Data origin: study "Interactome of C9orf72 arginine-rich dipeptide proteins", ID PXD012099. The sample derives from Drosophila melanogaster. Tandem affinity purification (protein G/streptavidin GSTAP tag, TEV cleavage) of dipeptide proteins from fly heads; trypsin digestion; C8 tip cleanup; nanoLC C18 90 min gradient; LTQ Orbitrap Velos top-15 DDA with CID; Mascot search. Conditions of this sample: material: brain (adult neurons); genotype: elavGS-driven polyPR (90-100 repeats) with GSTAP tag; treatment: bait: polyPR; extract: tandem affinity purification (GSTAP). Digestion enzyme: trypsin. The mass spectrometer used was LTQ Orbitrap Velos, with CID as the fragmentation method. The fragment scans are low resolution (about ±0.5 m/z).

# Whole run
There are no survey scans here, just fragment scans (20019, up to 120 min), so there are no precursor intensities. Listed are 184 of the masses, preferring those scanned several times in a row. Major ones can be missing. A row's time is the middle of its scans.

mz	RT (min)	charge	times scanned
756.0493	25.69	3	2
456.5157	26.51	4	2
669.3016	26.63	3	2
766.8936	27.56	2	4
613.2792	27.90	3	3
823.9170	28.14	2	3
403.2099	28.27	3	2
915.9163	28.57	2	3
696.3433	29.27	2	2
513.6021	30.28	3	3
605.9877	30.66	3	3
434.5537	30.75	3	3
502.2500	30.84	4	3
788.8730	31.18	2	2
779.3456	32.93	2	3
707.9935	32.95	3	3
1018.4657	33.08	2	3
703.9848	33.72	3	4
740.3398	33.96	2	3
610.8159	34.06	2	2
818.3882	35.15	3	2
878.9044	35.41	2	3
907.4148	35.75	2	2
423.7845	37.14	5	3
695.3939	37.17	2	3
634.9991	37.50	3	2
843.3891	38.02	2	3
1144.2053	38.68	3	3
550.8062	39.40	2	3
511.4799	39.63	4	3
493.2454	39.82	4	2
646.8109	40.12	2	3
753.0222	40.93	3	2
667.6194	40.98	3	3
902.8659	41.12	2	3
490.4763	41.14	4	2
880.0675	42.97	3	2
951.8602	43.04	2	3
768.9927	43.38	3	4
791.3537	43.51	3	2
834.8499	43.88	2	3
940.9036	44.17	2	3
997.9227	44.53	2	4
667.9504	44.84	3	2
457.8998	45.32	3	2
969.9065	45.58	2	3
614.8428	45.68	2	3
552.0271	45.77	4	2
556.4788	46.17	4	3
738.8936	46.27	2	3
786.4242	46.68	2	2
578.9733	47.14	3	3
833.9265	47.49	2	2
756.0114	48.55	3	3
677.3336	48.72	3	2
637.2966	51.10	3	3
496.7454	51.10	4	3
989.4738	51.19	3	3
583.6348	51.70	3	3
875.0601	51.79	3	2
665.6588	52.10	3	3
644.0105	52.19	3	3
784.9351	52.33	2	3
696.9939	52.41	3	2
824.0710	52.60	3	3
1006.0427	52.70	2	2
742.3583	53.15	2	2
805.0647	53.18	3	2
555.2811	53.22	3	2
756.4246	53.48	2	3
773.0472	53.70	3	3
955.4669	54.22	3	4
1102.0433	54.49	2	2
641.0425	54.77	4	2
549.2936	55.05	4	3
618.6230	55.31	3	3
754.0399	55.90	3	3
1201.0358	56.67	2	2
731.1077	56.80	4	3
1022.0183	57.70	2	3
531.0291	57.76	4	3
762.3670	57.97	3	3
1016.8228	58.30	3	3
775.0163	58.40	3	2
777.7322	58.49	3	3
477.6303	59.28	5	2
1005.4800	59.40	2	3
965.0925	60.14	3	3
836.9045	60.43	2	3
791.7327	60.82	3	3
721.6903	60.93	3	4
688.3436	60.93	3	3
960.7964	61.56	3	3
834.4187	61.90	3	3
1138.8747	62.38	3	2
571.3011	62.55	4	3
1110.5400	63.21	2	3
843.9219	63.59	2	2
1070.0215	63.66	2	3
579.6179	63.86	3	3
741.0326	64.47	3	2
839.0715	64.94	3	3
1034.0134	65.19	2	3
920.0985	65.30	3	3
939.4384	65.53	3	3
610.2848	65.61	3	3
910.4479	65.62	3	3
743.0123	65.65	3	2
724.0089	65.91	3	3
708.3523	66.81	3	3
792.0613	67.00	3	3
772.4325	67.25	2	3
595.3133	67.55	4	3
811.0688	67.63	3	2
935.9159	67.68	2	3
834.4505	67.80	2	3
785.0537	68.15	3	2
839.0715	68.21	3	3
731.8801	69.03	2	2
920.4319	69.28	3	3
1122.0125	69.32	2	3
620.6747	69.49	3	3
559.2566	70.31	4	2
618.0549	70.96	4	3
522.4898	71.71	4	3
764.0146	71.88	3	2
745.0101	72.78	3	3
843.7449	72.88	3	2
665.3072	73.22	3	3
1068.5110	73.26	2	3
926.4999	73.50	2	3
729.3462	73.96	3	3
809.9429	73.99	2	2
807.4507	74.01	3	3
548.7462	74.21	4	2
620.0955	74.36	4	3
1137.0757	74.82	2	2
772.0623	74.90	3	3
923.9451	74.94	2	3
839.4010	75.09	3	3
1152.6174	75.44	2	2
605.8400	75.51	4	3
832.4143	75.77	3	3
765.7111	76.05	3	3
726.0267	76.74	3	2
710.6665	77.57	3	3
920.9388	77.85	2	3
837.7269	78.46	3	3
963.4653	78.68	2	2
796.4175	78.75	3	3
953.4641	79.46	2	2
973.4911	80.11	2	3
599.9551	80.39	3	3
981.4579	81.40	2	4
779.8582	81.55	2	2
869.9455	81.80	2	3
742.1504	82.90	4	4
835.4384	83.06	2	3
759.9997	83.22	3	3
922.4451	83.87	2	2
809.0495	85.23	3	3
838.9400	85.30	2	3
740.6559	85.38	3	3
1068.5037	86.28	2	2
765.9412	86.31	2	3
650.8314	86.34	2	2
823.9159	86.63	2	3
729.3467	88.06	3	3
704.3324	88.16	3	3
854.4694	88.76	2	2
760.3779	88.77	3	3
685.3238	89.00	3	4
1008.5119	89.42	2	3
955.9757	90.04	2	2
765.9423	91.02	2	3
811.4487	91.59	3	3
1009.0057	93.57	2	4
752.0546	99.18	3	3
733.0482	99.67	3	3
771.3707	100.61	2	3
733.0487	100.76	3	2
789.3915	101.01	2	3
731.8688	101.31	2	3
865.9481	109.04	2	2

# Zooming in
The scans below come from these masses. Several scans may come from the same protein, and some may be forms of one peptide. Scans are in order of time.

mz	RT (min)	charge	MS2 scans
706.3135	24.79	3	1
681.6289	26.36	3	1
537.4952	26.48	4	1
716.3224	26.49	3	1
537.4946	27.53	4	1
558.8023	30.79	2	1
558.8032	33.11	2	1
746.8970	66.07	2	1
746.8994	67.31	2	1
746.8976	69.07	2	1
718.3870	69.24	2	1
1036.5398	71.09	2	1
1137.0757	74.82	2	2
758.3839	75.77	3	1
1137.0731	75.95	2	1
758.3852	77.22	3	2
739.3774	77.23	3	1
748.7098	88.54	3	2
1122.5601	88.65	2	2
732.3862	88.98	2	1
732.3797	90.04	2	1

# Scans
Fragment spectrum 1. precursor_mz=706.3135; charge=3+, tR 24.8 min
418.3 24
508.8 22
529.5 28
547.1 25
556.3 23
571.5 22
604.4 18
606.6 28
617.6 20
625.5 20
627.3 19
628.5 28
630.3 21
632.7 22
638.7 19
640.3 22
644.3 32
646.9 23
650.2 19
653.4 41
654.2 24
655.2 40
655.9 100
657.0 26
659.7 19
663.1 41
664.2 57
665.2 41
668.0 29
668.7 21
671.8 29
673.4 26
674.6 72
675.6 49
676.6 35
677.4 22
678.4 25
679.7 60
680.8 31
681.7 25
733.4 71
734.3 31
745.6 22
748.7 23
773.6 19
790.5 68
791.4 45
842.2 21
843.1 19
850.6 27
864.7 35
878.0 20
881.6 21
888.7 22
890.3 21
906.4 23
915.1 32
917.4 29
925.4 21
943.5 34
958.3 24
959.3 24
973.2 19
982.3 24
Hits:
- QRGREEQAEQDGE[+57.0215]EEGGR 25%
- QRGREEQAEQDGEE[+57.0215]EGGR 20%
- QRGREEQAE[+57.0215]QDGEEEGGR 5%
- [+57.0215]-QRGREEQAEQDGEEEGGR 5%
Peak labels for the leading candidate:
418.3  y4+
547.1  y5+
627.3  b5+
664.2  b11++
733.4  y6+
734.3  y6+ isotope
790.5  y7+
791.4  y7+ isotope
850.6  b14++
888.7  y15++
915.1  b15++
943.5  b16++

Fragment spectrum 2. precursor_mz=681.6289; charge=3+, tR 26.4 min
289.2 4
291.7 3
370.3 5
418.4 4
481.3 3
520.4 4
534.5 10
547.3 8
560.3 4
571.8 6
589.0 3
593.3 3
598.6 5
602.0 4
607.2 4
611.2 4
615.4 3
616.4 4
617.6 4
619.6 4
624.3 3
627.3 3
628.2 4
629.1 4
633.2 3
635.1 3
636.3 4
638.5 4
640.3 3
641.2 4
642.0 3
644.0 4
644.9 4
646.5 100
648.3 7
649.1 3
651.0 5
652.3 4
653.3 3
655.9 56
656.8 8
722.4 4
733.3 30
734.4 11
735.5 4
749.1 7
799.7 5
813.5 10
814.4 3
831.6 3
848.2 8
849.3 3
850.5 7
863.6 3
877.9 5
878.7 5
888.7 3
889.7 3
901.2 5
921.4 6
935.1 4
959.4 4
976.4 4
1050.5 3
Hits:
- [-17.0265]-QRGREEQAEQDGEEEGGR 99%
Peak labels:
289.2  y3+
481.3  b4+
534.5  b9++
547.3  y5+
655.9  b11++
733.3  y7+
734.4  y7+ isotope
813.5  b14++
976.4  y9+

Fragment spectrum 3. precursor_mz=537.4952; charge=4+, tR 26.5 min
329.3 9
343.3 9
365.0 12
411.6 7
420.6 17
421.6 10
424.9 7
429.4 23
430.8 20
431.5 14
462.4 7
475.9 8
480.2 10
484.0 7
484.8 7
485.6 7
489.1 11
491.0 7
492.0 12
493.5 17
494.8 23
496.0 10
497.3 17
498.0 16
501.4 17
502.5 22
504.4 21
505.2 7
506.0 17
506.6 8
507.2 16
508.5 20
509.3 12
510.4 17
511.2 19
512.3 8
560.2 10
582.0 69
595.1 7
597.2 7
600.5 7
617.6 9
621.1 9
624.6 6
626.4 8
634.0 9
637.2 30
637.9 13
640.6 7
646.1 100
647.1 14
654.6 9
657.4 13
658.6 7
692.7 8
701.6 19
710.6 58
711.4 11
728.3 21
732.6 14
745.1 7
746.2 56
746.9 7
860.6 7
Hits:
- GREE[+57.0215]QAEQDGEEEGGRVSK 35%
- GRE[+57.0215]EQAEQDGEEEGGRVSK 20%
- [+57.0215]-GREEQAEQDGEEEGGRVSK 15%
Peak labels for the leading candidate:
329.3  b5++
365.0  b6++
429.4  b7++
493.5  b8++
511.2  b4-H2O+
512.3  b4-H2O+ isotope
582.0  y11++
646.1  y12++
657.4  b5+
658.6  b5+ isotope
710.6  y13++
728.3  b6+
732.6  y7+
746.2  y14++

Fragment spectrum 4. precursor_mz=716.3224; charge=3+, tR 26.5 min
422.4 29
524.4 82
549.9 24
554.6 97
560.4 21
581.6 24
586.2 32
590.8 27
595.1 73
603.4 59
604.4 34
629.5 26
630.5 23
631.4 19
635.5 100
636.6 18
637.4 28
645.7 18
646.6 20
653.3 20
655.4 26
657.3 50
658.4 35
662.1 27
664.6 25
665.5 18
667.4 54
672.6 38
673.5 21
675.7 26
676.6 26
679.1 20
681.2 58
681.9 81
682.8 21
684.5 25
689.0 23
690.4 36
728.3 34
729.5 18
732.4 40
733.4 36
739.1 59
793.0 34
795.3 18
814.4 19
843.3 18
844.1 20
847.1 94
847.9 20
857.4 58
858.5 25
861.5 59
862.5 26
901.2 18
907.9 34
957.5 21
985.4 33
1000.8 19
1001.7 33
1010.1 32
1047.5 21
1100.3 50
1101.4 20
Hits:
- [+57.0215]-GREEQAEQDGEEEGGRVSK 25%
- GRE[+57.0215]EQAEQDGEEEGGRVSK 20%
- GREE[+57.0215]QAEQDGEEEGGRVSK 20%
Peak labels for the leading candidate:
524.4  y10++
581.6  y11++
603.4  y6+
645.7  y12++
657.3  b5+
728.3  b6+
729.5  b6+ isotope
732.4  y7+
857.4  b7+
858.5  b7+ isotope
861.5  y8+
862.5  y8+ isotope
907.9  b16++
957.5  b17++
985.4  b8+
1047.5  y10+
1100.3  b9+
1101.4  b9+ isotope

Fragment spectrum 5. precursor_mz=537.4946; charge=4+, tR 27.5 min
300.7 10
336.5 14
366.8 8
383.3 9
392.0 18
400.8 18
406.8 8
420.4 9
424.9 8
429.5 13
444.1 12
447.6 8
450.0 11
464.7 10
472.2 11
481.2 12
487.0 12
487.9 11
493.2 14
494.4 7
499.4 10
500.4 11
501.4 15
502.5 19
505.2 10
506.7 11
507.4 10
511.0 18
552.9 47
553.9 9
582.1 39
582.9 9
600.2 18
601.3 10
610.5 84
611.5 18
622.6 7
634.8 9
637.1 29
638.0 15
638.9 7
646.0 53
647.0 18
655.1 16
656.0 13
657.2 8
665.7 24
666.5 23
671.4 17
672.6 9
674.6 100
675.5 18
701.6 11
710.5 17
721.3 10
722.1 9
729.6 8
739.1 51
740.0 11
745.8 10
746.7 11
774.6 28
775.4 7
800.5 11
Hits: unknown

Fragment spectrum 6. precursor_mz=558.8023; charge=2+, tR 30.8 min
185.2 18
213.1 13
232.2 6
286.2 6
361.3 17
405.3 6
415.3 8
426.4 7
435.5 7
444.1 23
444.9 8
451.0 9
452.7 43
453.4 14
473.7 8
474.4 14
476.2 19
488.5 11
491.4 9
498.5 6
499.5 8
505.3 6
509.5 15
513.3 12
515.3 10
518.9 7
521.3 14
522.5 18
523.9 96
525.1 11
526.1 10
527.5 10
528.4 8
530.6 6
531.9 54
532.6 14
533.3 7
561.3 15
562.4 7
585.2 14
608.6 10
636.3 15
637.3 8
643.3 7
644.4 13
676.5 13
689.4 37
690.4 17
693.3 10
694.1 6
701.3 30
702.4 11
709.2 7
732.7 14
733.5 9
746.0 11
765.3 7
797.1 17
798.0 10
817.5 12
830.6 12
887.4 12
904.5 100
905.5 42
Hits:
- VISQQSLE[+57.0215]R 70%
Peak labels:
185.2  a2+
213.1  b2+
361.3  y2+
452.7  y7++
474.4  y3+
509.5  y8++
561.3  y4+
562.4  y4+ isotope
643.3  b6+
689.4  y5+
690.4  y5+ isotope
817.5  y6+
904.5  y7+
905.5  y7+ isotope

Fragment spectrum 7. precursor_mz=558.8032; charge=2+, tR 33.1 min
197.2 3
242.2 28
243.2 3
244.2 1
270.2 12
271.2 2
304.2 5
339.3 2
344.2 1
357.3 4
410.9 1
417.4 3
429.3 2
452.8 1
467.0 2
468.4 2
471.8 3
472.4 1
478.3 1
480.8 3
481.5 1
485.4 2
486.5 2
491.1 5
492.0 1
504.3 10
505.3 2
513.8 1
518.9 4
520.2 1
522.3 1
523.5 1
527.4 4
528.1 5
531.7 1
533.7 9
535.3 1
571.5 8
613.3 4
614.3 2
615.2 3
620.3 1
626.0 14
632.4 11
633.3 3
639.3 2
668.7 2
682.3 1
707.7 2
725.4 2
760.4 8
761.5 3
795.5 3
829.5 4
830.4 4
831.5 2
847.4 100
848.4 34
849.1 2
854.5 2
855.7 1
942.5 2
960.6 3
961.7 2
Hits:
- [+57.0215]-VISQQSLER 80%
Peak labels:
242.2  a2+
270.2  b2+
304.2  y2+
357.3  b3+
417.4  y3+
480.8  y8++
485.4  b4+
504.3  y4+
505.3  y4+ isotope
613.3  b5+
614.3  b5+ isotope
615.2  y5-NH3+
632.4  y5+
633.3  y5+ isotope
760.4  y6+
761.5  y6+ isotope
795.5  b7-H2O+
829.5  y7-H2O+
847.4  y7+
848.4  y7+ isotope
960.6  y8+
961.7  y8+ isotope

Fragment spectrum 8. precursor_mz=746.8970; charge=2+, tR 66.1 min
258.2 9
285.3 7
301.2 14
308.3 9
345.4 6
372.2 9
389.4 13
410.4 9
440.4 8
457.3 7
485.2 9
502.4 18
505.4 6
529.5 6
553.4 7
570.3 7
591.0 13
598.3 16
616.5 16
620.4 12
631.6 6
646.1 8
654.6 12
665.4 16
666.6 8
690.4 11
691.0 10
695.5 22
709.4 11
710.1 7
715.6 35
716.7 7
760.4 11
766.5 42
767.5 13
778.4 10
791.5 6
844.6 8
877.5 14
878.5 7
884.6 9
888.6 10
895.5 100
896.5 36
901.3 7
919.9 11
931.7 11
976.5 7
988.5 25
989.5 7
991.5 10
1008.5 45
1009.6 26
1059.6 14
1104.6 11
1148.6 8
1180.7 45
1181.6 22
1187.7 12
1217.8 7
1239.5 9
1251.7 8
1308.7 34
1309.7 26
Hits:
- LAGAD[+57.0215]IETYLLEK 90%
Peak labels:
258.2  y2-H2O+
285.3  a4+
372.2  y3-NH3+
389.4  y3+
457.3  a5+
485.2  b5+
502.4  y4+
570.3  a6+
591.0  y9++
598.3  b6+
665.4  y5+
666.6  y5+ isotope
690.4  y12++
709.4  b7-H2O+
766.5  y6+
767.5  y6+ isotope
895.5  y7+
896.5  y7+ isotope
991.5  b9+
1008.5  y8+
1009.6  y8+ isotope
1104.6  b10+
1180.7  y9+
1181.6  y9+ isotope
1217.8  b11+
1251.7  y10+
1308.7  y11+
1309.7  y11+ isotope

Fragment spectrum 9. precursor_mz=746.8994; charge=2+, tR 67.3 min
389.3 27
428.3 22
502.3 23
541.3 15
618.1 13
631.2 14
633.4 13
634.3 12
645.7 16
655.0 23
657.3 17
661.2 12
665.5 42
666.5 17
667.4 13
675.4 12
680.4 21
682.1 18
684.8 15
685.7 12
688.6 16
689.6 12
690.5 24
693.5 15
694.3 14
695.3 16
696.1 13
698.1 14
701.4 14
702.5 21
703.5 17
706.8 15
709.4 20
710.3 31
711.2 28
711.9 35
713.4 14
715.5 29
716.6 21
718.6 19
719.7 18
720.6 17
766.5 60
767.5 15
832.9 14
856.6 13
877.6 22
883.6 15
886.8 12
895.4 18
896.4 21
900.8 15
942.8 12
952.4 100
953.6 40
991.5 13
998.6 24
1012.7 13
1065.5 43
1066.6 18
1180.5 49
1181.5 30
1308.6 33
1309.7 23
The same precursor as scan 8. A modification may sit on another residue here, which would move the fragments between the two sites. Recurring here: that scan's b9+, y3+, y4+, y5+, y6+, y9+, y11+ and y12++.
Hits:
- LAGADIE[+57.0215]TYLLEK 90%
Peak labels:
389.3  y3+
428.3  b5+
502.3  y4+
541.3  b6+
655.0  y11++
665.5  y5+
666.5  y5+ isotope
690.5  y12++
709.4  b7-H2O+
766.5  y6+
767.5  y6+ isotope
952.4  y7+
991.5  b9+
1065.5  y8+
1066.6  y8+ isotope
1180.5  y9+
1181.5  y9+ isotope
1308.6  y11+
1309.7  y11+ isotope

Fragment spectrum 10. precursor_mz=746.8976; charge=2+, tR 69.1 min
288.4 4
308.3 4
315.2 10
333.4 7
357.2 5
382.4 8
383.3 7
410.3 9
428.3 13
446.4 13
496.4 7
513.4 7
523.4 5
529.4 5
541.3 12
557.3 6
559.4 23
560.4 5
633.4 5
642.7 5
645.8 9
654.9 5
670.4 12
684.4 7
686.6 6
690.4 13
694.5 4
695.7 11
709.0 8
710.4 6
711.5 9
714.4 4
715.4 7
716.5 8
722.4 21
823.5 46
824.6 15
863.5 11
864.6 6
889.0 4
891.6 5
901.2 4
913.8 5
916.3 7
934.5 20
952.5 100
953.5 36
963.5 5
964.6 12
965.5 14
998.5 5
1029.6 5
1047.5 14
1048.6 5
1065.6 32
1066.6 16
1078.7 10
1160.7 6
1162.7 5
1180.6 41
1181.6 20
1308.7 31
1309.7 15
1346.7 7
Same precursor as scan 8, but 3 min later. A modification may sit on another residue here, which would move the fragments between the two sites. Recurring here: that scan's y9+, y11+ and y12++.
Hits:
- LAGADIETYLLE[+57.0215]K 90%
Peak labels:
315.2  y2-H2O+
410.3  b5-H2O+
428.3  b5+ or y3-H2O+
446.4  y3+
513.4  a6+
523.4  b6-H2O+
541.3  b6+
559.4  y4+
560.4  y4+ isotope
645.8  y11-H2O++
654.9  y11++
670.4  b7+
690.4  y12++
722.4  y5+
823.5  y6+
824.6  y6+ isotope
934.5  b9+
952.5  y7+
953.5  y7+ isotope
1029.6  b10-H2O+
1047.5  b10+
1065.6  y8+
1066.6  y8+ isotope
1160.7  b11+
1162.7  y9-H2O+
1180.6  y9+
1181.6  y9+ isotope
1308.7  y11+
1309.7  y11+ isotope
1346.7  b12+

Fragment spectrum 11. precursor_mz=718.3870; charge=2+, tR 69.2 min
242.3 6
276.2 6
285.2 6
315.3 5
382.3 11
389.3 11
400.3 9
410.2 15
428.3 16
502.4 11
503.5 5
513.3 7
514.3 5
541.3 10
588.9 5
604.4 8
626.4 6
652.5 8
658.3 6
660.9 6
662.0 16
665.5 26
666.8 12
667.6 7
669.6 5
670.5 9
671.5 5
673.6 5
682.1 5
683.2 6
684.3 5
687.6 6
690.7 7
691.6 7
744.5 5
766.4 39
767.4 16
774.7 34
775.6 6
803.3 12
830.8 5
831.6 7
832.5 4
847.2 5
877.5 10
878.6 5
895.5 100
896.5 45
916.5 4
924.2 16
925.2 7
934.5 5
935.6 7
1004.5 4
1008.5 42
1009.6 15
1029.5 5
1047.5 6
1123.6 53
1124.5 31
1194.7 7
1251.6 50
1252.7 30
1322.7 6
Compared with scan 8, the neutral mass is about 57.02 Da lighter. Shared peaks include scan 8's y3+, y4+, y5+, y6+, y7+ and y8+. Moved by the same mass: that scan's b5+ to 428.3, b6+ to 541.3, b9+ to 934.5, b10+ to 1047.5, y9+ to 1123.6.
Hits:
- LAGADIETYLLEK 99%
Peak labels:
242.3  b3+
276.2  y2+
285.2  a4+
389.3  y3+
400.3  a5+
410.2  b5-H2O+
428.3  b5+
502.4  y4+
503.5  y4+ isotope
513.3  a6+
541.3  b6+
626.4  y11++
662.0  y12++
665.5  y5+
670.5  b7+
766.4  y6+
767.4  y6+ isotope
877.5  y7-H2O+
878.6  y7-H2O+ isotope
895.5  y7+
896.5  y7+ isotope
916.5  b9-H2O+
934.5  b9+
1008.5  y8+
1009.6  y8+ isotope
1029.5  b10-H2O+
1047.5  b10+
1123.6  y9+
1124.5  y9+ isotope
1194.7  y10+
1251.6  y11+
1252.7  y11+ isotope
1322.7  y12+

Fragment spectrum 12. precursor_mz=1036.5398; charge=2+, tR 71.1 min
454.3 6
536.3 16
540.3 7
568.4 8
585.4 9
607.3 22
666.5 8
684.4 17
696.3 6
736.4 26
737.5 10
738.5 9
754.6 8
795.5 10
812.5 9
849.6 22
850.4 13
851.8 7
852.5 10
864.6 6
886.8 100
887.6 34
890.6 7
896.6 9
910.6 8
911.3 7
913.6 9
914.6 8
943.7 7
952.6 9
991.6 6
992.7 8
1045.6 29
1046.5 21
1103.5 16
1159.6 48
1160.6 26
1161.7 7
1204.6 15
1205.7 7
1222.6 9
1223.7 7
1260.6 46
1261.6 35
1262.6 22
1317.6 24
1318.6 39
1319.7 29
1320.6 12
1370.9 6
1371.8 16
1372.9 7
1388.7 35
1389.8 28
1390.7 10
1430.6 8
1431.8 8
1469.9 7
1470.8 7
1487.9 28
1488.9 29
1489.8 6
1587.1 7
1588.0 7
Hits:
- LEDQVVQTNPVLEAFGNAK 99%
Peak labels:
536.3  y5+
568.4  b5-NH3+
585.4  b5+
607.3  y6+
666.5  b6-H2O+
684.4  b6+
736.4  y7+
737.5  y7+ isotope
795.5  b7-NH3+
812.5  b7+
849.6  y8+
850.4  y8+ isotope
896.6  b8-NH3+
913.6  b8+
1045.6  y10+
1046.5  y10+ isotope
1159.6  y11+
1160.6  y11+ isotope
1223.7  b11+
1260.6  y12+
1261.6  y12+ isotope
1318.6  b12-H2O+
1371.8  y13-NH3+
1372.9  y13-NH3+ isotope
1388.7  y13+
1389.8  y13+ isotope
1469.9  y14-H2O+
1470.8  y14-NH3+
1487.9  y14+
1488.9  y14+ isotope

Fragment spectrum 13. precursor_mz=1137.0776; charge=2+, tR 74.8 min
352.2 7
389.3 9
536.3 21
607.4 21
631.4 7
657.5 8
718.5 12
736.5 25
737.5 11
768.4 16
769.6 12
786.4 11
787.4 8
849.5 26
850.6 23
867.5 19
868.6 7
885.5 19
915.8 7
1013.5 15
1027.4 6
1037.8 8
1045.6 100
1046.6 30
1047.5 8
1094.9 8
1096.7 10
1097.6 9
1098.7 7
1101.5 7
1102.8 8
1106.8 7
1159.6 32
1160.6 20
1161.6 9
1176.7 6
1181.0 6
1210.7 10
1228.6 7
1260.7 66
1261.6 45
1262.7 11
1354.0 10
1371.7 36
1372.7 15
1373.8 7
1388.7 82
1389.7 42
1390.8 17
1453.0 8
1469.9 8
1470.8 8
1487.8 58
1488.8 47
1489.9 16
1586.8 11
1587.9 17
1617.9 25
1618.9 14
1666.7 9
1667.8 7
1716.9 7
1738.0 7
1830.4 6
Hits:
- GSLE[+57.0215]DQVVQTNPVLEAFGNAK 40%
- GSLED[+57.0215]QVVQTNPVLEAFGNAK 20%
- [+57.0215]-GSLEDQVVQTNPVLEAFGNAK 5%
Peak labels for the leading candidate:
389.3  y4+
536.3  y5+
607.4  y6+
736.5  y7+
737.5  y7+ isotope
768.4  b7-H2O+
786.4  b7+
849.5  y8+
867.5  b8-H2O+
885.5  b8+
915.8  y17++
1013.5  b9+
1027.4  y10-H2O+
1045.6  y10+
1046.6  y10+ isotope
1159.6  y11+
1160.6  y11+ isotope
1228.6  b11+
1260.7  y12+
1261.6  y12+ isotope
1371.7  y13-NH3+
1372.7  y13-NH3+ isotope
1388.7  y13+
1389.7  y13+ isotope
1469.9  y14-H2O+
1470.8  y14-NH3+
1487.8  y14+
1488.8  y14+ isotope
1586.8  y15+
1666.7  b15+
1667.8  b15+ isotope
1738.0  b16+

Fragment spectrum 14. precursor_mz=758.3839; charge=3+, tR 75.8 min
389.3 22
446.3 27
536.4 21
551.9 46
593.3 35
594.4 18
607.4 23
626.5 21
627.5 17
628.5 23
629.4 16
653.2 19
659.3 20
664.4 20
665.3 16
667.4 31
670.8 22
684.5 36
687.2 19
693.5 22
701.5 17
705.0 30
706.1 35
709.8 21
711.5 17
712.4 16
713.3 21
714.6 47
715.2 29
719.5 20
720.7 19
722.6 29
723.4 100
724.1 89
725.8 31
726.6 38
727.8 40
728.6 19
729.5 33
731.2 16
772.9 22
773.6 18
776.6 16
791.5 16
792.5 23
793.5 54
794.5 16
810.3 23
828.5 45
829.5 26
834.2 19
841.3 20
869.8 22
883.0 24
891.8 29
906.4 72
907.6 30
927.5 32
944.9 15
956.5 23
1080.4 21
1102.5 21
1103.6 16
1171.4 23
Hits:
- GSLEDQVVQTNPVLE[+57.0215]AFGNAK 35%
Peak labels:
389.3  y4+
536.4  y5+
551.9  y10++
607.4  y6+
659.3  y12++
684.5  b13++
723.4  y13++
729.5  b7+
772.9  y14++
793.5  y7+
794.5  y7+ isotope
828.5  b8+
829.5  b8+ isotope
834.2  b15++
869.8  b16++
906.4  y8+
907.6  y8+ isotope
956.5  b9+
1102.5  y10+
1103.6  y10+ isotope
1171.4  b11+

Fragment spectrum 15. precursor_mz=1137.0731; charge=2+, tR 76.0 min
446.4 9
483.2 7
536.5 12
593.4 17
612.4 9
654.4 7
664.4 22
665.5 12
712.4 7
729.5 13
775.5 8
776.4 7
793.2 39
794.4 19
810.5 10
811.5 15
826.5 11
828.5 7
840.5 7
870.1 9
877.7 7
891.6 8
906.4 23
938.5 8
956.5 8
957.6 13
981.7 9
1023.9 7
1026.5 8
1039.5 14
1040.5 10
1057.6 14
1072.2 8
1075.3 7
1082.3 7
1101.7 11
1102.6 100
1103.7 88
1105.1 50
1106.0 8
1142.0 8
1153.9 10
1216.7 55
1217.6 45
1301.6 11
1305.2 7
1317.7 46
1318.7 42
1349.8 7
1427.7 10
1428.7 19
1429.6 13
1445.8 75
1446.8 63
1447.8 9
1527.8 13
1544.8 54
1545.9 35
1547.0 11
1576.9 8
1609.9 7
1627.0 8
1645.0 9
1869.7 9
Hits: no confident match

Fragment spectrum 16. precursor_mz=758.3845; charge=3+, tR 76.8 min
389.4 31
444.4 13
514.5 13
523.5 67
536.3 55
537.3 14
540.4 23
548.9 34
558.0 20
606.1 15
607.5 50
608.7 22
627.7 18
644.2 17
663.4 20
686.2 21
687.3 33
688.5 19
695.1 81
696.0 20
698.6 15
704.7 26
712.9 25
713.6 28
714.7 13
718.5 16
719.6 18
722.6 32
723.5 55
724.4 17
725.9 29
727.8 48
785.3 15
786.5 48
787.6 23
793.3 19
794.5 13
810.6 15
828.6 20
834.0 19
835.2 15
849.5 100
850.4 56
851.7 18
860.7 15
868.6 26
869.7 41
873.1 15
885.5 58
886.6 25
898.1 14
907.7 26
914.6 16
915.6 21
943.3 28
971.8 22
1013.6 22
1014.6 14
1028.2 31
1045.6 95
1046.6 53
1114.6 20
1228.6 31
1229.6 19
Relative to scan 12, the neutral mass is about 201.07 Da heavier. The peaks in common include scan 12's y5+, y6+, y8+ and y10+. Shifted by that mass: scan 12's b5+ to 786.5 (b7+ here), b6+ to 885.5 (b8+ here), b7+ to 1013.6 (b9+ here), b8+ to 1114.6 (b10+ here).
Hits:
- [+57.0215]-GSLEDQVVQTNPVLEAFGNAK 50%
- GSLE[+57.0215]DQVVQTNPVLEAFGNAK 15%
- GSLED[+57.0215]QVVQTNPVLEAFGNAK 5%
Peak labels for the leading candidate:
389.4  y4+
444.4  b4+
523.5  y10++
536.3  y5+
537.3  y5+ isotope
548.9  b10-H2O++
558.0  b10++
607.5  y6+
608.7  y6+ isotope
663.4  b12++
687.3  b6+
695.1  y13++
712.9  b13++
718.5  y7-H2O+
786.5  b7+
787.6  b7+ isotope
834.0  b15++
849.5  y8+
850.4  y8+ isotope
860.7  b16-H2O++
869.7  b16++
885.5  b8+
886.6  b8+ isotope
915.6  y17++
943.3  b17++
1013.6  b9+
1014.6  b9+ isotope
1045.6  y10+
1046.6  y10+ isotope
1114.6  b10+
1228.6  b11+
1229.6  b11+ isotope

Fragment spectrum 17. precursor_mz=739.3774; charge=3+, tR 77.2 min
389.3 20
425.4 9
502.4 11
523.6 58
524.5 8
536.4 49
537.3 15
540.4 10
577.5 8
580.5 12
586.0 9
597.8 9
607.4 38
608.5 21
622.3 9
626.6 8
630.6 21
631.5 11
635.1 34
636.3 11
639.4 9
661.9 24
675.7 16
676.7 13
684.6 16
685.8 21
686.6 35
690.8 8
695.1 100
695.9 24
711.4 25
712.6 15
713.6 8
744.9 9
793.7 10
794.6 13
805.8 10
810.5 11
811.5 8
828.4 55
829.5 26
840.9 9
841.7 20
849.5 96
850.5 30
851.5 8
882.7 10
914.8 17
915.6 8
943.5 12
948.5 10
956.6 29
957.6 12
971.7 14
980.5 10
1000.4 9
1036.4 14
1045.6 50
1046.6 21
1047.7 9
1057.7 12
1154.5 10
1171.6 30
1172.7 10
Compared with scan 12, the neutral mass is about 144.05 Da heavier. Shared peaks include scan 12's y5+, y6+, y8+ and y10+. Moved by the same mass: scan 12's b6+ to 828.4 (b8+ here), b7+ to 956.6 (b9+ here), b8+ to 1057.7 (b10+ here).
Hits:
- GSLEDQVVQTNPVLEAFGNAK 99%
Peak labels:
389.3  y4+
425.4  y8++
502.4  b5+
523.6  y10++
536.4  y5+
537.3  y5+ isotope
577.5  b11-H2O++
580.5  y11++
607.4  y6+
635.1  b12++
684.6  b13++
695.1  y13++
711.4  b7-H2O+
712.6  b7-H2O+ isotope
810.5  b8-H2O+
828.4  b8+
829.5  b8+ isotope
840.9  b16++
849.5  y8+
850.5  y8+ isotope
914.8  b17++
915.6  y17++
948.5  y9+
956.6  b9+
957.6  b9+ isotope
1045.6  y10+
1046.6  y10+ isotope
1057.7  b10+
1171.6  b11+
1172.7  b11+ isotope

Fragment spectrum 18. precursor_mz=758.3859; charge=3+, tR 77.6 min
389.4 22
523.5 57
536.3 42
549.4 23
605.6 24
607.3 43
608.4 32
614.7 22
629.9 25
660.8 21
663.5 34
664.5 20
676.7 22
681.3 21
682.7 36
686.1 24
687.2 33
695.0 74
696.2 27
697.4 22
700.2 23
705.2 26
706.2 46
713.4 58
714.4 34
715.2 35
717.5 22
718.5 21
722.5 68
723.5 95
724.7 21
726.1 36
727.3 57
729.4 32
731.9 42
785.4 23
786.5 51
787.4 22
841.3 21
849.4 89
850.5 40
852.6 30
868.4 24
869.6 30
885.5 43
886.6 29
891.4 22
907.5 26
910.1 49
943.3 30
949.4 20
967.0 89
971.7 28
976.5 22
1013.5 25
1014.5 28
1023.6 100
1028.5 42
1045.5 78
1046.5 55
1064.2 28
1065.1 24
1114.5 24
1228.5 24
Hits: no reliable match

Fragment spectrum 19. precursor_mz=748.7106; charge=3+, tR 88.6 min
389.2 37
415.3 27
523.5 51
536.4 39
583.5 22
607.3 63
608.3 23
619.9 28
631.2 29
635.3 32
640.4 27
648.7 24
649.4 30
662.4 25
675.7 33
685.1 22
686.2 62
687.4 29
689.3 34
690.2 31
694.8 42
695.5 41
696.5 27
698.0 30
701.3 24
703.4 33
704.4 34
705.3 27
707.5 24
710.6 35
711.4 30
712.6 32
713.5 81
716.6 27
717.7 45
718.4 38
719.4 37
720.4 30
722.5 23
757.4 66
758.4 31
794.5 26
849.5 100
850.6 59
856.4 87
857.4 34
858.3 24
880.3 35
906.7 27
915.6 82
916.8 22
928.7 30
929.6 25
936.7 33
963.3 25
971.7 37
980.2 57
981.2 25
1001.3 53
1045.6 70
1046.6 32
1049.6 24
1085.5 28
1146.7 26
Against scan 17, this peptide measures about 28.00 Da heavier. Shared peaks include that scan's y4+, y5+, y6+, y8+, y10+, y10++, y13++ and y17++. Shifted by that mass, divided by the ion's charge: that scan's b8+ to 856.4, b10+ to 1085.5, b17++ to 928.7.
Hits:
- [+27.9949]-GSLEDQVVQTNPVLEAFGNAK 85%
Peak labels:
389.2  y4+
415.3  b4+
523.5  y10++
536.4  y5+
607.3  y6+
608.3  y6+ isotope
631.2  y12++
694.8  y13++
757.4  b7+
758.4  b7+ isotope
849.5  y8+
850.6  y8+ isotope
856.4  b8+
857.4  b8+ isotope
906.7  y17-H2O++
915.6  y17++
928.7  b17++
980.2  y18++
1045.6  y10+
1046.6  y10+ isotope
1049.6  b20++
1085.5  b10+

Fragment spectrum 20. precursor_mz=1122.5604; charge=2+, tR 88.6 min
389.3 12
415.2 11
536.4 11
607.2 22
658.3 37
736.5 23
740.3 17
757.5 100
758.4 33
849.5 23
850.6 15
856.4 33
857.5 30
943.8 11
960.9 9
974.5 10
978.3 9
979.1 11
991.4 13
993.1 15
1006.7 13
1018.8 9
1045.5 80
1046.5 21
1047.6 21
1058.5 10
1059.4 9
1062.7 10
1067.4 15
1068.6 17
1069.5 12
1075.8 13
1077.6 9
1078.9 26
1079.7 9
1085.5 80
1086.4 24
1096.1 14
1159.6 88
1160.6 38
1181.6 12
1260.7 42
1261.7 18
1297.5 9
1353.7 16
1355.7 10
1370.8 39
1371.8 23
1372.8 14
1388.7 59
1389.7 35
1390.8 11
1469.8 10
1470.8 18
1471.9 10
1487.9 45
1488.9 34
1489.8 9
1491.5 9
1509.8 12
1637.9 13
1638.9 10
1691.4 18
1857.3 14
The same neutral mass as scan 19, at another charge and at about the same time. Recurring here: that scan's b7+, b8+, b10+, y4+, y5+, y6+, y8+ and y10+.
Hits:
- [+27.9949]-GSLEDQVVQTNPVLEAFGNAK 85%
Peak labels:
389.3  y4+
415.2  b4+
536.4  y5+
607.2  y6+
658.3  b6+
736.5  y7+
740.3  b7-NH3+
757.5  b7+
758.4  b7+ isotope
849.5  y8+
850.6  y8+ isotope
856.4  b8+
1045.5  y10+
1046.5  y10+ isotope
1067.4  b10-H2O+
1068.6  b10-NH3+
1069.5  b10-NH3+ isotope
1085.5  b10+
1086.4  b10+ isotope
1159.6  y11+
1160.6  y11+ isotope
1181.6  b11-H2O+
1260.7  y12+
1261.7  y12+ isotope
1388.7  y13+
1389.7  y13+ isotope
1469.8  y14-H2O+
1470.8  y14-NH3+
1471.9  y14-NH3+ isotope
1487.9  y14+
1488.9  y14+ isotope
1637.9  b15+
1638.9  b15+ isotope

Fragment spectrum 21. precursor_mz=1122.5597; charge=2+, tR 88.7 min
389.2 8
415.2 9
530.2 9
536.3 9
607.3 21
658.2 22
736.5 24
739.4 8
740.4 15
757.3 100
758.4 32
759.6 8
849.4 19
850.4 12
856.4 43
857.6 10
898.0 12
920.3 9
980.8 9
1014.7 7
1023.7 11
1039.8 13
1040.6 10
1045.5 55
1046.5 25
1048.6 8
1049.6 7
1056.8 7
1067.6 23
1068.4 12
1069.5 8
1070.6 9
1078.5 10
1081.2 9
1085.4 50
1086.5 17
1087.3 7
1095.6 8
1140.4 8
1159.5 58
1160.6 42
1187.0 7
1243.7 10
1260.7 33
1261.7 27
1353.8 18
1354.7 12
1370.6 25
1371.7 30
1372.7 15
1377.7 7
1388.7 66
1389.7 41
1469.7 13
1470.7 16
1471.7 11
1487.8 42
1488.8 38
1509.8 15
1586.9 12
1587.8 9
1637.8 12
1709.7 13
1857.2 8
The same precursor as scan 20 and at about the same time. Recurring here: scan 20's y6+, y7+, y8+, y10+, y11+, y12+, y13+ and y14+.
Hits:
- [+27.9949]-GSLEDQVVQTNPVLEAFGNAK 80%
Peak labels:
389.2  y4+
415.2  b4+
530.2  b5+
536.3  y5+
607.3  y6+
658.2  b6+
736.5  y7+
739.4  b7-H2O+
740.4  b7-NH3+
757.3  b7+
758.4  b7+ isotope
849.4  y8+
850.4  y8+ isotope
856.4  b8+
1045.5  y10+
1046.5  y10+ isotope
1067.6  b10-H2O+
1068.4  b10-H2O+ isotope
1085.4  b10+
1086.5  b10+ isotope
1159.5  y11+
1160.6  y11+ isotope
1243.7  y12-NH3+
1260.7  y12+
1261.7  y12+ isotope
1371.7  y13-NH3+
1372.7  y13-NH3+ isotope
1377.7  b13-H2O+
1388.7  y13+
1389.7  y13+ isotope
1469.7  y14-H2O+
1470.7  y14-NH3+
1471.7  y14-NH3+ isotope
1487.8  y14+
1488.8  y14+ isotope
1586.9  y15+
1587.8  y15+ isotope
1637.8  b15+

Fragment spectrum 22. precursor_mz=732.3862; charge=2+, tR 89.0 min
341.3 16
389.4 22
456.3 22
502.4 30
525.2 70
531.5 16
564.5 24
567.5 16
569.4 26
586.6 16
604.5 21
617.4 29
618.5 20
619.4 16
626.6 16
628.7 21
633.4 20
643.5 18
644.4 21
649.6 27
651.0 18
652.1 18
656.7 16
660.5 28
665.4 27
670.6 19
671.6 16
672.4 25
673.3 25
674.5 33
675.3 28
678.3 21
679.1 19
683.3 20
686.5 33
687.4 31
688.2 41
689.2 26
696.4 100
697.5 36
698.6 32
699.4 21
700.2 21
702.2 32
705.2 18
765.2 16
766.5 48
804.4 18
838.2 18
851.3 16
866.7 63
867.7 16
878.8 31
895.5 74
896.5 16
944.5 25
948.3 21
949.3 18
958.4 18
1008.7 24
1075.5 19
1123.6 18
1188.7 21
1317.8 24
Relative to scan 11, the neutral mass is about 28.00 Da heavier. The peaks in common include scan 11's y3+, y4+, y5+, y6+, y7+, y8+, y9+ and y11++. Shifted by that mass: scan 11's b5+ to 456.3, b6+ to 569.4, b10+ to 1075.5.
Hits:
- [+27.9949]-LAGADIETYLLEK 90%
Peak labels:
341.3  b4+
389.4  y3+
456.3  b5+
502.4  y4+
569.4  b6+
626.6  y11++
665.4  y5+
766.5  y6+
895.5  y7+
896.5  y7+ isotope
944.5  b9-H2O+
1008.7  y8+
1075.5  b10+
1123.6  y9+
1188.7  b11+
1317.8  b12+

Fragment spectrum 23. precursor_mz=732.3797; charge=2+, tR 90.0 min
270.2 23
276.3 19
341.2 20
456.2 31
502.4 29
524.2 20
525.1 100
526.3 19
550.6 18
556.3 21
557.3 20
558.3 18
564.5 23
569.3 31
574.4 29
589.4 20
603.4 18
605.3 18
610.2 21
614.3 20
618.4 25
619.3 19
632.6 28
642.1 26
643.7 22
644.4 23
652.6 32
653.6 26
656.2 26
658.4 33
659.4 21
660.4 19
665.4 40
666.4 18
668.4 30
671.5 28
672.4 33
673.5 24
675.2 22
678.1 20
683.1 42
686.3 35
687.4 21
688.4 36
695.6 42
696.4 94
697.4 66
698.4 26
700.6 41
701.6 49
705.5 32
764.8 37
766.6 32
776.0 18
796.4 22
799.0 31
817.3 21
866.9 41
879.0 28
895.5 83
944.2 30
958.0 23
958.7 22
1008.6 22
The same precursor as scan 22. Recurring here: scan 22's b4+, b5+, b6+, y4+, y5+, y6+, y7+ and y8+.
Hits:
- [+27.9949]-LAGADIETYLLEK 85%
Peak labels:
270.2  b3+
276.3  y2+
341.2  b4+
456.2  b5+
502.4  y4+
569.3  b6+
665.4  y5+
666.4  y5+ isotope
766.6  y6+
895.5  y7+
1008.6  y8+

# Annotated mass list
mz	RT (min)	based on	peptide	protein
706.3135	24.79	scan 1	QRGREEQAEQDGE[+57.0215]EEGGR (only a guess)	Mhc, if the peptide is right
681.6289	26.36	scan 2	[-17.0265]-QRGREEQAEQDGEEEGGR	Mhc
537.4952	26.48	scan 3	GREE[+57.0215]QAEQDGEEEGGRVSK (only a guess)	Mhc, if the peptide is right
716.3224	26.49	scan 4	[+57.0215]-GREEQAEQDGEEEGGRVSK (only a guess)	Mhc, if the peptide is right
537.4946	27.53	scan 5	unknown	-
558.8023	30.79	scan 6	VISQQSLE[+57.0215]R (uncertain)	Mhc, if the peptide is right
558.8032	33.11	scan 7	[+57.0215]-VISQQSLER (uncertain)	Mhc, if the peptide is right
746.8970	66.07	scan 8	LAGAD[+57.0215]IETYLLEK	Mhc
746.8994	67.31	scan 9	LAGADIE[+57.0215]TYLLEK	Mhc
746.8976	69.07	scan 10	LAGADIETYLLE[+57.0215]K	Mhc
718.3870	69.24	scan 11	LAGADIETYLLEK	Mhc
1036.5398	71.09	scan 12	LEDQVVQTNPVLEAFGNAK	Mhc
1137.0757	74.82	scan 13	GSLE[+57.0215]DQVVQTNPVLEAFGNAK (only a guess)	Mhc, if the peptide is right
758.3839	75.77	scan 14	GSLEDQVVQTNPVLE[+57.0215]AFGNAK (only a guess)	Mhc, if the peptide is right
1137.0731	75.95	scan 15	unknown	-
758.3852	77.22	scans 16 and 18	[+57.0215]-GSLEDQVVQTNPVLEAFGNAK (uncertain)	Mhc, if the peptide is right
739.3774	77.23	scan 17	GSLEDQVVQTNPVLEAFGNAK	Mhc
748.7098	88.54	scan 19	[+27.9949]-GSLEDQVVQTNPVLEAFGNAK	Mhc
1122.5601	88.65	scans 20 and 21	[+27.9949]-GSLEDQVVQTNPVLEAFGNAK	Mhc
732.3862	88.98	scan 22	[+27.9949]-LAGADIETYLLEK	Mhc
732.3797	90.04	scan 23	[+27.9949]-LAGADIETYLLEK	Mhc

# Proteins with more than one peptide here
- Scans 2, 8, 9, 10, 11, 12, 17, 19, 20, 22 and 23: 4 peptides of Myosin heavy chain, muscle (Mhc, P05661). These scans cover residues 213-233, 257-269 and 365-382 of its 1962 residues. Scans 1, 3, 4, 6, 7, 13, 14, 16 and 21 may belong here too.